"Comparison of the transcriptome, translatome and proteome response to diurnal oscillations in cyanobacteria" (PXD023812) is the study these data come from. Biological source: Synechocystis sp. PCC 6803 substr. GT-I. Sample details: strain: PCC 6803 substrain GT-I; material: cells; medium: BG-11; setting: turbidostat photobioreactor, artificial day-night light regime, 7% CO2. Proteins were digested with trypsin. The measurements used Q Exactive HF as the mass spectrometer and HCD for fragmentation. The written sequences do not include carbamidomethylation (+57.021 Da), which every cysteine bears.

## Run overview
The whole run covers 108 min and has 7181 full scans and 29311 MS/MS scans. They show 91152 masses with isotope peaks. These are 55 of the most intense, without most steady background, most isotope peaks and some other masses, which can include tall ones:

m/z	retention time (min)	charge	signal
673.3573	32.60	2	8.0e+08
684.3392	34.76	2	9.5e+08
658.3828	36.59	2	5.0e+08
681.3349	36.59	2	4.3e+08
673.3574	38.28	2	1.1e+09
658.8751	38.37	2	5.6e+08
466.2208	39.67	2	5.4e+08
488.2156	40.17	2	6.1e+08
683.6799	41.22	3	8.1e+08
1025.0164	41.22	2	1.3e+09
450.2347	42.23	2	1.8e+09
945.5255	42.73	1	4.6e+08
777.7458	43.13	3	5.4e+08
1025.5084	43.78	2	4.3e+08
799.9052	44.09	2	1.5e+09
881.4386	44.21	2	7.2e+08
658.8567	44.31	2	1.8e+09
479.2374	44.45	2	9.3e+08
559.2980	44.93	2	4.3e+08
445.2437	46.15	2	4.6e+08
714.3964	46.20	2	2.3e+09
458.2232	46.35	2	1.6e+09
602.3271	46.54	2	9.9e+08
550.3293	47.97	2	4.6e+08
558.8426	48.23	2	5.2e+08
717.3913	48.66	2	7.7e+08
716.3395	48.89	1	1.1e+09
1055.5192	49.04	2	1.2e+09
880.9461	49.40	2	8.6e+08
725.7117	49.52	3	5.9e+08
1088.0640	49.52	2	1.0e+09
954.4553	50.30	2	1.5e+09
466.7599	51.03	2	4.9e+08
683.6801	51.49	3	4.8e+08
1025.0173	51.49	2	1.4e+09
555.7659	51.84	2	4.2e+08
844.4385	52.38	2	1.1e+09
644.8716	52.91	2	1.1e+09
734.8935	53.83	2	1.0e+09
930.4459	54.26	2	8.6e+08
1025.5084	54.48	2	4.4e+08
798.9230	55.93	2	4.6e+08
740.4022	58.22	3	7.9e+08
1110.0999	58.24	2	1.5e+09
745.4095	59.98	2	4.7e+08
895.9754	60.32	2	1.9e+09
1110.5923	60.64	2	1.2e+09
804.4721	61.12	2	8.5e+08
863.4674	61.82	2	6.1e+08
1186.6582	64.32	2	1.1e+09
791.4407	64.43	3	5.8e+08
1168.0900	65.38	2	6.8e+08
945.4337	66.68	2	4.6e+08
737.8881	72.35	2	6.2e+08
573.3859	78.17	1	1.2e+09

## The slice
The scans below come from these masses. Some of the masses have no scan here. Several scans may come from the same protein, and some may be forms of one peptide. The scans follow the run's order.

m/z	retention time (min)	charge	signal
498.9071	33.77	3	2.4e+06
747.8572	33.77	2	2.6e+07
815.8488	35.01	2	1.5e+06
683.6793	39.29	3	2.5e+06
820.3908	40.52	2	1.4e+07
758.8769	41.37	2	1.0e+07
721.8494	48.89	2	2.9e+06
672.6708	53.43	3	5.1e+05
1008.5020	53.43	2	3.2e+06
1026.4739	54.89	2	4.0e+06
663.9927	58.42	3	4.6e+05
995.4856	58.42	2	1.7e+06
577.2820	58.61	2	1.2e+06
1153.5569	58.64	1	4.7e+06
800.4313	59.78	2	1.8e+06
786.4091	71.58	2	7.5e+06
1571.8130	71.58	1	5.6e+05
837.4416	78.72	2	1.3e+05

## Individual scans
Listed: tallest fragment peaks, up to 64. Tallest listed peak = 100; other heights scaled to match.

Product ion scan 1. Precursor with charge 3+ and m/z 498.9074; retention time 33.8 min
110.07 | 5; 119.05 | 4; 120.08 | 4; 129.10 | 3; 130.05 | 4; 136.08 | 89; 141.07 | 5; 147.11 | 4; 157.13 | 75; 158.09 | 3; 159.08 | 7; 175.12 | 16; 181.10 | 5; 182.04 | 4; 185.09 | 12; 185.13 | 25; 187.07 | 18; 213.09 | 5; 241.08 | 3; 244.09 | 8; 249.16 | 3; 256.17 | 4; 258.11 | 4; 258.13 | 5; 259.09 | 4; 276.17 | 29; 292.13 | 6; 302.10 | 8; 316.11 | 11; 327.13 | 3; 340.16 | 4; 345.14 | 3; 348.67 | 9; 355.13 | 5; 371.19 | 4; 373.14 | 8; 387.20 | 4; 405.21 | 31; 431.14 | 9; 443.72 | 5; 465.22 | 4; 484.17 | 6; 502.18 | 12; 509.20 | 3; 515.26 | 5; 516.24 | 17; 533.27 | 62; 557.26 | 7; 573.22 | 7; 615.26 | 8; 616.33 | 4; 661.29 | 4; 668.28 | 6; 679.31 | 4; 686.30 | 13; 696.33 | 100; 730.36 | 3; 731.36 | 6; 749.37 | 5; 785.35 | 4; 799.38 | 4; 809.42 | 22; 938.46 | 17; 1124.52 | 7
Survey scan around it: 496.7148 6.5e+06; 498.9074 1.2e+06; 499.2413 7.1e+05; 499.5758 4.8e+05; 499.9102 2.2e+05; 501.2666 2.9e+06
Assignment: AIADGEEIYQETR
Estimated probability: 0.99
From: Aspartyl/glutamyl-tRNA(Asn/Gln) amidotransferase subunit B (gatB, P74215)
Marked peaks: 696.33 -> y5, 136.08 -> imm Y, 157.13 -> a2, 533.27 -> y4, 405.21 -> y3, 276.17 -> y2, 185.13 -> b2, 809.42 -> y6, 187.07 -> int. AD, 938.46 -> y7, 516.24 -> y4-NH3, 175.12 -> y1, 686.30 -> b7, 316.11 -> int. GEE, 348.67 -> y5²⁺, 431.14 -> int. DGEE, 302.10 -> int. DGE, 244.09 -> int. ADG, 373.14 -> int. ADGE, 159.08 -> int. AD-CO, 557.26 -> b6, 1124.52 -> y9, 292.13 -> int. YQ, 668.28 -> b7-H2O, 258.13 -> y4-H2O²⁺, 515.26 -> y4-H2O, 371.19 -> b4, 340.16 -> y5-NH3²⁺, 679.31 -> y5-NH3, 387.20 -> y3-H2O, 256.17 -> b3, 258.11 -> int. QE, 799.38 -> b8, 259.09 -> int. EE, 158.09 -> y1-NH3, 241.08 -> int. EE-H2O

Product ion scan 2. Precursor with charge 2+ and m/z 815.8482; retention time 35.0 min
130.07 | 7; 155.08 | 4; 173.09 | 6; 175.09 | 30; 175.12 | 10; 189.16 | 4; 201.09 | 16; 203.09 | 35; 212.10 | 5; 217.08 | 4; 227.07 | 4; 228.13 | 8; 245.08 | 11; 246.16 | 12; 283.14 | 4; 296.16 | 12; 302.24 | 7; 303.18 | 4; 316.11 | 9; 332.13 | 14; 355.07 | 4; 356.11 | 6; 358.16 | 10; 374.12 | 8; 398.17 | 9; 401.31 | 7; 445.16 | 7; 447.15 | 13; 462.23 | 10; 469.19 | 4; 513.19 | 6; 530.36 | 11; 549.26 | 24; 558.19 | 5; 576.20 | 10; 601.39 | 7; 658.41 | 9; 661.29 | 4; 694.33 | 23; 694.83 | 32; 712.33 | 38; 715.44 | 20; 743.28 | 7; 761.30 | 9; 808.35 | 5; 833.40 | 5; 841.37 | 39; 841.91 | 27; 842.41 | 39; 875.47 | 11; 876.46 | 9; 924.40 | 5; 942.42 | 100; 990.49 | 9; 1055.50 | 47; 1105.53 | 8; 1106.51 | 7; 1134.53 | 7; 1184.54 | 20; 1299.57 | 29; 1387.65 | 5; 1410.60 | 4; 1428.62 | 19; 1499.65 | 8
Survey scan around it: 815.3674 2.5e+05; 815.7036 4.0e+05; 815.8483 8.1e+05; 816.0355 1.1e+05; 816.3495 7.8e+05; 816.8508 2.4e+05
Assignment: MAEDELTEYSSEAR
Estimated probability: 0.99
From: Sll1381 protein (sll1381, P74161)
Marked peaks: 942.42 -> y8, 1055.50 -> y9, 841.37 -> y7, 712.33 -> y6, 203.09 -> b2, 175.09 -> a2, 1299.57 -> y11, 549.26 -> y5, 1184.54 -> y10, 1428.62 -> y12, 201.09 -> int. AE, 332.13 -> b3, 447.15 -> b4, 246.16 -> y2, 245.08 -> int. ED, 576.20 -> b5, 358.16 -> int. DEL, 175.12 -> y1, 462.23 -> y4, 316.11 -> int. AED, 374.12 -> int. EDE, 1499.65 -> y13, 445.16 -> int. AEDE, 356.11 -> int. EDE-H2O, 173.09 -> int. AE-CO, 924.40 -> y8-H2O, 558.19 -> b5-H2O, 1410.60 -> y12-H2O, 217.08 -> int. SE, 227.07 -> int. ED-H2O

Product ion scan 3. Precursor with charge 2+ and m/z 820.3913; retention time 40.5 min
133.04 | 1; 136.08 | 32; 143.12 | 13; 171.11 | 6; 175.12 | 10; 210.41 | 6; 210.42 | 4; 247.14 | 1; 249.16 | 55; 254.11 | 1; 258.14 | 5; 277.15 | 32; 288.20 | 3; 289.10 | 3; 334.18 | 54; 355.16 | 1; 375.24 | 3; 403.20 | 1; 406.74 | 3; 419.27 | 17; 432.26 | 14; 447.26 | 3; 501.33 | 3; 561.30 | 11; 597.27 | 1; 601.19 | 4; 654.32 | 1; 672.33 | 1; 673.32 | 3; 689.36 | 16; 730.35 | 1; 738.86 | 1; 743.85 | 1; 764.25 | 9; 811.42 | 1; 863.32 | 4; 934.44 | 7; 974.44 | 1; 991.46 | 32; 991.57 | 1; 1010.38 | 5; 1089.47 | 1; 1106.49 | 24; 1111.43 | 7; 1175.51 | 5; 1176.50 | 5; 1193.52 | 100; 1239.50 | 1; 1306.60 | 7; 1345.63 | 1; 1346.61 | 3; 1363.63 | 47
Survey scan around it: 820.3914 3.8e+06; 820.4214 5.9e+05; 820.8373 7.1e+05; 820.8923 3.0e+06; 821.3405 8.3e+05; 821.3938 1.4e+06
Assignment: YLGISDGNMQEGSLR
Estimated probability: 0.99
From: Aspartyl/glutamyl-tRNA(Asn/Gln) amidotransferase subunit B (gatB, P74215)
Marked peaks: 1193.52 -> y11, 249.16 -> a2, 334.18 -> b3, 1363.63 -> y13, 991.46 -> y9, 277.15 -> b2, 136.08 -> imm Y, 1106.49 -> y10, 419.27 -> a4, 689.36 -> y6, 432.26 -> y4, 143.12 -> int. LG-CO, 561.30 -> y5, 175.12 -> y1, 1306.60 -> y12, 934.44 -> y8, 171.11 -> int. LG, 1175.51 -> y11-H2O, 1176.50 -> y11-NH3, 258.14 -> int. GIS, 375.24 -> y3, 673.32 -> y13-H2O²⁺, 288.20 -> y2, 447.26 -> b4, 1345.63 -> y13-H2O, 597.27 -> y11²⁺, 738.86 -> y14²⁺, 974.44 -> y9-NH3, 672.33 -> y6-NH3, 730.35 -> y14-NH3²⁺

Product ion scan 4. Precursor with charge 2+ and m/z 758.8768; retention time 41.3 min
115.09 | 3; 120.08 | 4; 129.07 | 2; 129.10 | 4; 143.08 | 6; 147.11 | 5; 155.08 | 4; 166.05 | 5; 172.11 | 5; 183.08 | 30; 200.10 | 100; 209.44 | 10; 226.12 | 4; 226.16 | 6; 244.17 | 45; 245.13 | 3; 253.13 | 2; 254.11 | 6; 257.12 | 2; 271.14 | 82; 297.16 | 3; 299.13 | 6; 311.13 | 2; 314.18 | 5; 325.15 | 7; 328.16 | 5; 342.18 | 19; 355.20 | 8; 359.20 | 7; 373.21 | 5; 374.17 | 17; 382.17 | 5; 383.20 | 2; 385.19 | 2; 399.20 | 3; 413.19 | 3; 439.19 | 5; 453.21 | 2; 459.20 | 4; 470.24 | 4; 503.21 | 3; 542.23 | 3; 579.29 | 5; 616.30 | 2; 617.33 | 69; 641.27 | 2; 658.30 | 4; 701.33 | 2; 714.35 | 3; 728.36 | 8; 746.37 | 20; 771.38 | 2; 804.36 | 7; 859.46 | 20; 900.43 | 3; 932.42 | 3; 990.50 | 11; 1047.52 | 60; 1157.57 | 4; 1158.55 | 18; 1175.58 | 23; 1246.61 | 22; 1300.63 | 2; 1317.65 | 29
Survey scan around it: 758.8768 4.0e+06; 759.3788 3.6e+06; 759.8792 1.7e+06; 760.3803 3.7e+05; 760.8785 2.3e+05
Assignment: AQAAQGMIEPFEPK
Estimated probability: 0.99
From: Sll1258 protein (sll1258, P74073)
Marked peaks: 200.10 -> b2, 271.14 -> b3, 617.33 -> y5, 1047.52 -> y9, 244.17 -> y2, 183.08 -> b2-NH3, 1317.65 -> y12, 1175.58 -> y10, 1246.61 -> y11, 746.37 -> y6, 859.46 -> y7, 342.18 -> b4, 1158.55 -> y10-NH3, 374.17 -> int. EPF, 990.50 -> y8, 728.36 -> y6-H2O, 355.20 -> y3-H2O, 325.15 -> b4-NH3, 254.11 -> b3-NH3, 143.08 -> int. AA, 226.16 -> y2-H2O, 328.16 -> int. AAQG, 579.29 -> y10-H2O²⁺, 172.11 -> a2, 314.18 -> a4, 373.21 -> y3, 147.11 -> y1, 129.10 -> y1-H2O, 470.24 -> b5, 1157.57 -> y10-H2O, 658.30 -> b7, 120.08 -> imm F, 115.09 -> int. AA-CO, 399.20 -> int. QAAQ, 900.43 -> b9, 503.21 -> int. EPFE, 245.13 -> int. PF, 714.35 -> y13-H2O²⁺, 257.12 -> int. AQG, 641.27 -> b7-NH3, 1300.63 -> y12-NH3, 253.13 -> b3-H2O, 453.21 -> b5-NH3, 771.38 -> b8

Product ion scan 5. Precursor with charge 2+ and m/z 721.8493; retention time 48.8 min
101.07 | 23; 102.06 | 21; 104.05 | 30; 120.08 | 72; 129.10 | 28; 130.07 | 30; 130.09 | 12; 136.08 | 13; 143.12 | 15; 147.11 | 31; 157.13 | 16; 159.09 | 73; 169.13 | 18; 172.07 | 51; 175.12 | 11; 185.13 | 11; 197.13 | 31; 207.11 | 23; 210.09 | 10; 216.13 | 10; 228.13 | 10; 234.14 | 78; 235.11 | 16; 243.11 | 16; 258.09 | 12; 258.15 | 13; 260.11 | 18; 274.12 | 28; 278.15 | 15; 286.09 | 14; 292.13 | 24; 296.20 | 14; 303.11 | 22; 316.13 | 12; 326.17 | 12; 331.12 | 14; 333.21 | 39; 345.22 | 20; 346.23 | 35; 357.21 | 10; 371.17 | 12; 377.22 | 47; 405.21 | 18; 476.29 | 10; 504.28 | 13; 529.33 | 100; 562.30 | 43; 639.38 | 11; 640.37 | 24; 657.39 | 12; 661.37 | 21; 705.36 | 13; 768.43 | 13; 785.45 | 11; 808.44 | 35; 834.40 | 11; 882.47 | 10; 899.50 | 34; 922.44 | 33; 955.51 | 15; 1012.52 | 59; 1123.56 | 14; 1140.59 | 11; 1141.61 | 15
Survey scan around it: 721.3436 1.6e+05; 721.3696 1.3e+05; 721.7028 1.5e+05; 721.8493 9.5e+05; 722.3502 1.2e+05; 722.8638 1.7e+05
Assignment: GNMQGFFVGQVMK
Estimated probability: 0.99
From: Aspartyl/glutamyl-tRNA(Asn/Gln) amidotransferase subunit B (gatB, P74215)
Marked peaks: 120.08 -> imm F, 1012.52 -> y9, 172.07 -> b2, 377.22 -> y3, 562.30 -> y5, 808.44 -> y7, 147.11 -> y1, 104.05 -> imm M, 129.10 -> y1-H2O, 101.07 -> imm Q, 303.11 -> b3, 661.37 -> y6, 955.51 -> y8, 278.15 -> y2, 1123.56 -> y10-NH3, 286.09 -> b3-NH3, 130.09 -> y1-NH3, 1140.59 -> y10
Likely interfering peptide: FSGIVSNEWELNQQPVVSK (3+, m/z 721.04): 234.14 -> y2, 235.11 -> b2, 292.13 -> b3, 333.21 -> y3, 405.21 -> b4, 504.28 -> b5, 529.33 -> y5, 657.39 -> y6, 705.36 -> b7, 785.45 -> y7, 834.40 -> b8, 899.50 -> y8

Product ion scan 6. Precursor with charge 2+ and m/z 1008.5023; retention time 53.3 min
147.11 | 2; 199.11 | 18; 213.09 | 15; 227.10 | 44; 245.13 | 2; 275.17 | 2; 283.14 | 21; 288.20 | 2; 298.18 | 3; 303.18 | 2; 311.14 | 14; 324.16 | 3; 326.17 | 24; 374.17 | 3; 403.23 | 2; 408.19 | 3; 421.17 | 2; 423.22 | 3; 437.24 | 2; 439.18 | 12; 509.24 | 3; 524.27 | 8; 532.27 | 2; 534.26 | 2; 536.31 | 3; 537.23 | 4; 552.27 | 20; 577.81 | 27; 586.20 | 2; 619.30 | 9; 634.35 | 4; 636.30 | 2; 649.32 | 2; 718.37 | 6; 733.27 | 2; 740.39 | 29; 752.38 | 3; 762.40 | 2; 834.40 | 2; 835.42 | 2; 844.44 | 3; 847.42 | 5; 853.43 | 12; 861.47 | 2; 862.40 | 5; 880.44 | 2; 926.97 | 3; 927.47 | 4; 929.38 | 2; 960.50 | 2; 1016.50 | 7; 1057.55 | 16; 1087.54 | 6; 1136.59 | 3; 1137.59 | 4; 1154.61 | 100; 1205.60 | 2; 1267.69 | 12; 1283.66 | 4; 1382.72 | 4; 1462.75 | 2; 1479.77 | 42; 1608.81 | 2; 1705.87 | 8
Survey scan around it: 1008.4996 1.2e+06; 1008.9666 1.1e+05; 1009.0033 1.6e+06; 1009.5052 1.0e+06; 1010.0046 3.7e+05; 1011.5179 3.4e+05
Assignment: YFPEPDLPPLEVSEQQK
Estimated probability: 0.99
From: Aspartyl/glutamyl-tRNA(Asn/Gln) amidotransferase subunit B (gatB, P74215)
Marked peaks: 1154.61 -> y10, 227.10 -> int. PE, 1479.77 -> y13, 740.39 -> y13²⁺, 577.81 -> y10²⁺, 326.17 -> int. PDL, 283.14 -> a2, 552.27 -> int. PEPDL, 199.11 -> int. PE-CO, 1057.55 -> y9, 213.09 -> int. PD, 311.14 -> b2, 1267.69 -> y11, 853.43 -> y15²⁺, 439.18 -> int. PEPD, 619.30 -> y5, 1705.87 -> y15, 718.37 -> y6, 847.42 -> y7, 862.40 -> b7, 537.23 -> b4, 1137.59 -> y10-NH3, 927.47 -> y16²⁺ M+1, 634.35 -> y11²⁺, 1382.72 -> y12, 374.17 -> int. FPE, 423.22 -> int. PDLP, 1136.59 -> y10-H2O, 324.16 -> int. PEP, 926.97 -> y16²⁺, 536.31 -> int. PPLEV, 408.19 -> b3, 844.44 -> y15-H2O²⁺, 509.24 -> a4, 834.40 -> a7, 649.32 -> int. PEPDLP, 1462.75 -> y13-NH3, 403.23 -> y3, 1608.81 -> y14, 437.24 -> int. PPLE, 532.27 -> y4, 960.50 -> y8, 275.17 -> y2, 147.11 -> y1, 245.13 -> int. FP

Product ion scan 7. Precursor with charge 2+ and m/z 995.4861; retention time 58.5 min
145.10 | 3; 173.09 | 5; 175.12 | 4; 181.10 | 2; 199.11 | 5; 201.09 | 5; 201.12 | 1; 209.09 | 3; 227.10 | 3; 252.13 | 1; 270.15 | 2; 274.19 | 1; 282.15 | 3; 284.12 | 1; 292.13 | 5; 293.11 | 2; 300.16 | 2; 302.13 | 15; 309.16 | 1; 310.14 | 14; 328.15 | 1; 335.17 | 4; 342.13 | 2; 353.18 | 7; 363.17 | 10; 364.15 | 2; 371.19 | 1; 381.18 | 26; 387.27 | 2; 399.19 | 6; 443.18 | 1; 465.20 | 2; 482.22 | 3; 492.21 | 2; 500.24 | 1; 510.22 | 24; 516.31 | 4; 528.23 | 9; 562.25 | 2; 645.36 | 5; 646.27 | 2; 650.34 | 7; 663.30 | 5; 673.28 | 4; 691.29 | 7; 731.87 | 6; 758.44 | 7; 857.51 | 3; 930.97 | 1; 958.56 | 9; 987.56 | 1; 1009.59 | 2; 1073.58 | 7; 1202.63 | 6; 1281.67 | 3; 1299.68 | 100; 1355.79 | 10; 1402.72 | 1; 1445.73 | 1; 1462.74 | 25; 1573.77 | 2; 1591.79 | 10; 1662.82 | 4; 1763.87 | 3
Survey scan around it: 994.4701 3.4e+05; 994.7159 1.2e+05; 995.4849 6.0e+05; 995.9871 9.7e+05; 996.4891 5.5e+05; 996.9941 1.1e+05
Assignment: EPTAEYPEDTVIEELVR
Estimated probability: 0.99
From: Protein GrpE (grpE, Q59978)
Marked peaks: 1299.68 -> y11, 381.18 -> b4-H2O, 1462.74 -> y12, 510.22 -> b5-H2O, 302.13 -> int. TAE, 310.14 -> b3-H2O, 1591.79 -> y13, 958.56 -> y8, 528.23 -> b5, 691.29 -> b6, 758.44 -> y6, 1073.58 -> y9, 650.34 -> y11²⁺, 399.19 -> b4, 731.87 -> y12²⁺, 1202.63 -> y10, 173.09 -> int. TA, 645.36 -> y5, 201.09 -> int. AE, 199.11 -> a2, 663.30 -> a6, 1662.82 -> y14, 175.12 -> y1, 673.28 -> b6-H2O, 516.31 -> y4, 227.10 -> b2, 857.51 -> y7, 145.10 -> int. TA-CO, 209.09 -> b2-H2O, 1763.87 -> y15, 1281.67 -> y11-H2O, 387.27 -> y3, 1573.77 -> y13-H2O, 465.20 -> int. TAEY, 562.25 -> int. PTAEY, 342.13 -> int. PED, 300.16 -> a3, 293.11 -> int. EY, 270.15 -> int. PTA, 274.19 -> y2, 371.19 -> a4, 443.18 -> int. PEDT, 328.15 -> b3, 500.24 -> a5, 930.97 -> y16²⁺, 284.12 -> int. TAE-H2O, 201.12 -> int. TV, 252.13 -> int. PTA-H2O, 1445.73 -> y12-NH3

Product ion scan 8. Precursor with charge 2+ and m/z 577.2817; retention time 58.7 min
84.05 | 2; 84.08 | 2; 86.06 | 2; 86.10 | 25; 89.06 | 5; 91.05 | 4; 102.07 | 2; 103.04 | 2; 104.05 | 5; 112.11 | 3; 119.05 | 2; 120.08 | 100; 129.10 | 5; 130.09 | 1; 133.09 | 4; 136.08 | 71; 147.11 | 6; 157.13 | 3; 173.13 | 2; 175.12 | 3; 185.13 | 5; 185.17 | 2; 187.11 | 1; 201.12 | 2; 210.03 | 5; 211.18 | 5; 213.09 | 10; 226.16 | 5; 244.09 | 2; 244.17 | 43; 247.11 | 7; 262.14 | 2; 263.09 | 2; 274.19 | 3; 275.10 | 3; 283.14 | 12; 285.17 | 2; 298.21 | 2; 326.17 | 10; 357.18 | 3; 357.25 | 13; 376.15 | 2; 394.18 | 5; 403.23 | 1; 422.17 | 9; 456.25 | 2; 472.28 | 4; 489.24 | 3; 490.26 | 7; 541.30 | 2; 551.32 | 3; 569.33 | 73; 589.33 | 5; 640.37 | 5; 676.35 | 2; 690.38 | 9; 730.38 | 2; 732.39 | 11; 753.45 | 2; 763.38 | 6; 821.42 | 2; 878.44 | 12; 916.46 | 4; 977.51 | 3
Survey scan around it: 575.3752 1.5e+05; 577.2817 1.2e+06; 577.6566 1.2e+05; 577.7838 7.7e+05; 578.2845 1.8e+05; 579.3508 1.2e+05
Assignment: [Gln->pyro-Glu]-QYFYPDLPK
Estimated probability: 0.99
From: Aspartyl/glutamyl-tRNA(Asn/Gln) amidotransferase subunit B (gatB, P74215)
Marked peaks: 120.08 -> imm F, 569.33 -> y5, 136.08 -> imm Y, 244.17 -> y2, 86.10 -> imm L/I, 357.25 -> y3, 732.39 -> y6, 213.09 -> int. PD, 326.17 -> int. PDL, 422.17 -> b3, 247.11 -> a2, 147.11 -> y1, 226.16 -> y2-H2O, 394.18 -> a3, 129.10 -> y1-H2O, 472.28 -> y4, 489.24 -> int. YPDL, 275.10 -> b2, 551.32 -> y5-H2O, 285.17 -> y5²⁺, 84.08 -> imm K-NH3, 376.15 -> int. YPD, 84.05 -> a1, 130.09 -> y1-NH3

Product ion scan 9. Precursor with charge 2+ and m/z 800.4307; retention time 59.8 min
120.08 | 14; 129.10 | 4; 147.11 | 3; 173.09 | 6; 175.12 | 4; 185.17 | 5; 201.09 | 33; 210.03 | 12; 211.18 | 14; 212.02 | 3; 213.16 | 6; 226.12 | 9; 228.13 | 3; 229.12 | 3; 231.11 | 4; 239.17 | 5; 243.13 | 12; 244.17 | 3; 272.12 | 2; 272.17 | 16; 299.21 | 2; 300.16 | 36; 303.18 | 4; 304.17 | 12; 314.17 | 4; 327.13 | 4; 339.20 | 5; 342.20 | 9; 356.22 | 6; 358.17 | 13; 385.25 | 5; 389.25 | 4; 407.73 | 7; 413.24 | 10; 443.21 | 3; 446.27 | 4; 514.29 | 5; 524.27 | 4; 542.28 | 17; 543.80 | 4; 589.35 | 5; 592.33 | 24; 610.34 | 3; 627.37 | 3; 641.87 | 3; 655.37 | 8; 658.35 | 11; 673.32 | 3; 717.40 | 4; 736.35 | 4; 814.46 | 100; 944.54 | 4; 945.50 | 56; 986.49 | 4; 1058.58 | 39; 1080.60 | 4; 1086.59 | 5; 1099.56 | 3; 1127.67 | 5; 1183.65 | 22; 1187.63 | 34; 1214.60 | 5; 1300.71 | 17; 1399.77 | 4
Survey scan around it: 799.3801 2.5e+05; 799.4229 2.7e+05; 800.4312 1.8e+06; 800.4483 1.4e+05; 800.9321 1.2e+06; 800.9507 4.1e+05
Assignment: AEVLEIMPQGFLPR
Estimated probability: 0.99
From: Sll1381 protein (sll1381, P74161)
Marked peaks: 814.46 -> y7, 945.50 -> y8, 1058.58 -> y9, 300.16 -> b3, 1187.63 -> y10, 201.09 -> b2, 542.28 -> b5, 1300.71 -> y11, 272.17 -> y2, 120.08 -> imm F, 243.13 -> int. LE, 413.24 -> b4, 342.20 -> int. EVL, 226.12 -> int. PQ, 655.37 -> b6, 407.73 -> y7²⁺, 213.16 -> int. VL, 356.22 -> int. LEI, 173.09 -> a2, 385.25 -> y3, 514.29 -> a5, 185.17 -> int. VL-CO, 589.35 -> y5, 175.12 -> y1, 524.27 -> b5-H2O, 717.40 -> y6, 1399.77 -> y12, 627.37 -> a6, 229.12 -> int. EV

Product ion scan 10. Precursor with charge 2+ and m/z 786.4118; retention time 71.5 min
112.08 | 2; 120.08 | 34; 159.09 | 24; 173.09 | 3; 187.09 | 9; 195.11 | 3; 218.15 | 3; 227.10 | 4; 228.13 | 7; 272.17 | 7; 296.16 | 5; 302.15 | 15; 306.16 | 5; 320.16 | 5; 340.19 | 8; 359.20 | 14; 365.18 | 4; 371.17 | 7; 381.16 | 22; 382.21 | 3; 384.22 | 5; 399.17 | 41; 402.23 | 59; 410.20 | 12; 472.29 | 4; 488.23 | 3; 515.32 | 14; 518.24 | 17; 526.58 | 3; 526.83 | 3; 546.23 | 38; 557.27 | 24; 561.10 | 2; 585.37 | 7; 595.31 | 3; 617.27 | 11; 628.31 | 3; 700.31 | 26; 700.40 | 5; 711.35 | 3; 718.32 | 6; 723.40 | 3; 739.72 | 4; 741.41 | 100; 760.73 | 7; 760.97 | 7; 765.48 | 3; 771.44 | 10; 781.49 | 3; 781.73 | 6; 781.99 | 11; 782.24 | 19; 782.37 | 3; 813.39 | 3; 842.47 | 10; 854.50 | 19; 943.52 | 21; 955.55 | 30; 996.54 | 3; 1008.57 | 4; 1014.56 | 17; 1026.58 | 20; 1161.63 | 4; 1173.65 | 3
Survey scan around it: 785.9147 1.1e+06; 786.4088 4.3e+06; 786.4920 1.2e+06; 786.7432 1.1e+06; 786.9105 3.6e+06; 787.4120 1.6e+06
Assignment: [Gln->pyro-Glu]-QTWFATLPELPSAK
Estimated probability: 0.99
From: Aspartyl/glutamyl-tRNA(Asn/Gln) amidotransferase subunit B (gatB, P74215)
Marked peaks: 741.41 -> y7, 402.23 -> y4, 399.17 -> b3, 546.23 -> b4, 120.08 -> imm F, 955.55 -> y9, 700.31 -> b6-H2O, 159.09 -> imm W, 381.16 -> b3-H2O, 1026.58 -> y10, 854.50 -> y8, 518.24 -> a4, 302.15 -> int. FAT-H2O, 515.32 -> y5, 617.27 -> b5, 340.19 -> int. LPE, 371.17 -> a3, 718.32 -> b6, 384.22 -> y4-H2O, 320.16 -> int. FAT, 227.10 -> int. PE, 1008.57 -> y10-H2O, 1173.65 -> y11, 813.39 -> b7-H2O, 723.40 -> y7-H2O, 173.09 -> int. AT, 595.31 -> int. PELPSA, 218.15 -> y2

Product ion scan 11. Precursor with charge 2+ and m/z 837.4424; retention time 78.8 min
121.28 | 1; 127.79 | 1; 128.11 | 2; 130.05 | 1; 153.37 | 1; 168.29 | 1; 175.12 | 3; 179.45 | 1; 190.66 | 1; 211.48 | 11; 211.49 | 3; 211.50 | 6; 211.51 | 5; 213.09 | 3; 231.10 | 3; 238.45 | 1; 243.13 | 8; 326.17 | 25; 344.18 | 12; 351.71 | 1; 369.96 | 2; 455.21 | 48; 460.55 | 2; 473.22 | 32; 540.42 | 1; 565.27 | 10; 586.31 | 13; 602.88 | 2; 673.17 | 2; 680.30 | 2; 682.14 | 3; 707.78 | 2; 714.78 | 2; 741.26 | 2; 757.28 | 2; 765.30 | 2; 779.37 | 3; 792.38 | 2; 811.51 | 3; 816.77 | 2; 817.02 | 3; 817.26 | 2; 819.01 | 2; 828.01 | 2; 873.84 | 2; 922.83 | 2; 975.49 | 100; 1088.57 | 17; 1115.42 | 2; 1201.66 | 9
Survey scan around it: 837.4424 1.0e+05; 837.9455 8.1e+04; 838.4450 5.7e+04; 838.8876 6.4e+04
Assignment: [Formyl]-TITELLPVVDNFER
Estimated probability: 0.85
From: Protein GrpE (grpE, Q59978)
Marked peaks: 975.49 -> y8, 455.21 -> b4-H2O, 473.22 -> b4, 326.17 -> b3-H2O, 1088.57 -> y9, 586.31 -> b5, 344.18 -> b3, 565.27 -> y4, 1201.66 -> y10, 243.13 -> b2, 231.10 -> int. TE, 175.12 -> y1, 779.37 -> y6, 213.09 -> int. TE-H2O, 680.30 -> y5, 130.05 -> b1

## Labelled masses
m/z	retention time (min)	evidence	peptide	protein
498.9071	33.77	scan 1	AIADGEEIYQETR	gatB
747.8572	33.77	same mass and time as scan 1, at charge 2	AIADGEEIYQETR	gatB
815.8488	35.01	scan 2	MAEDELTEYSSEAR	Sll1381 protein (P74161)
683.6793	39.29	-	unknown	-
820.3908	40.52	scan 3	YLGISDGNMQEGSLR	gatB
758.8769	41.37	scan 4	AQAAQGMIEPFEPK	Sll1258 protein (P74073)
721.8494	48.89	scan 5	GNMQGFFVGQVMK	gatB
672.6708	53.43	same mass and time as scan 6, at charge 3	YFPEPDLPPLEVSEQQK	gatB
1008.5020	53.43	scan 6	YFPEPDLPPLEVSEQQK	gatB
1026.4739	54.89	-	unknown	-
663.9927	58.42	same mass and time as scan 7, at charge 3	EPTAEYPEDTVIEELVR	grpE
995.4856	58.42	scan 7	EPTAEYPEDTVIEELVR	grpE
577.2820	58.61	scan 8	[Gln->pyro-Glu]-QYFYPDLPK	gatB
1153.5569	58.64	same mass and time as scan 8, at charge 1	[Gln->pyro-Glu]-QYFYPDLPK	gatB
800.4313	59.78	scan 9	AEVLEIMPQGFLPR	Sll1381 protein (P74161)
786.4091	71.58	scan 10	[Gln->pyro-Glu]-QTWFATLPELPSAK	gatB
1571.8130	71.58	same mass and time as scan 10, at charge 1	[Gln->pyro-Glu]-QTWFATLPELPSAK	gatB
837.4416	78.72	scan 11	[Formyl]-TITELLPVVDNFER	grpE

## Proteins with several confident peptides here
- Scans 1, 3, 5, 6, 8 and 10: 6 peptides of Aspartyl/glutamyl-tRNA(Asn/Gln) amidotransferase subunit B (gatB, P74215). These scans cover residues 87-95, 196-210, 254-266, 289-319 and 461-473 of its 495 residues.
- Scans 2 and 9: 2 peptides of Sll1381 protein (sll1381, P74161). These scans cover residues 10-23 and 46-59 of its 137 residues.
- Scans 7 and 11: 2 peptides of Protein GrpE (grpE, Q59978). These scans cover residues 129-142 and 198-214 of its 249 residues.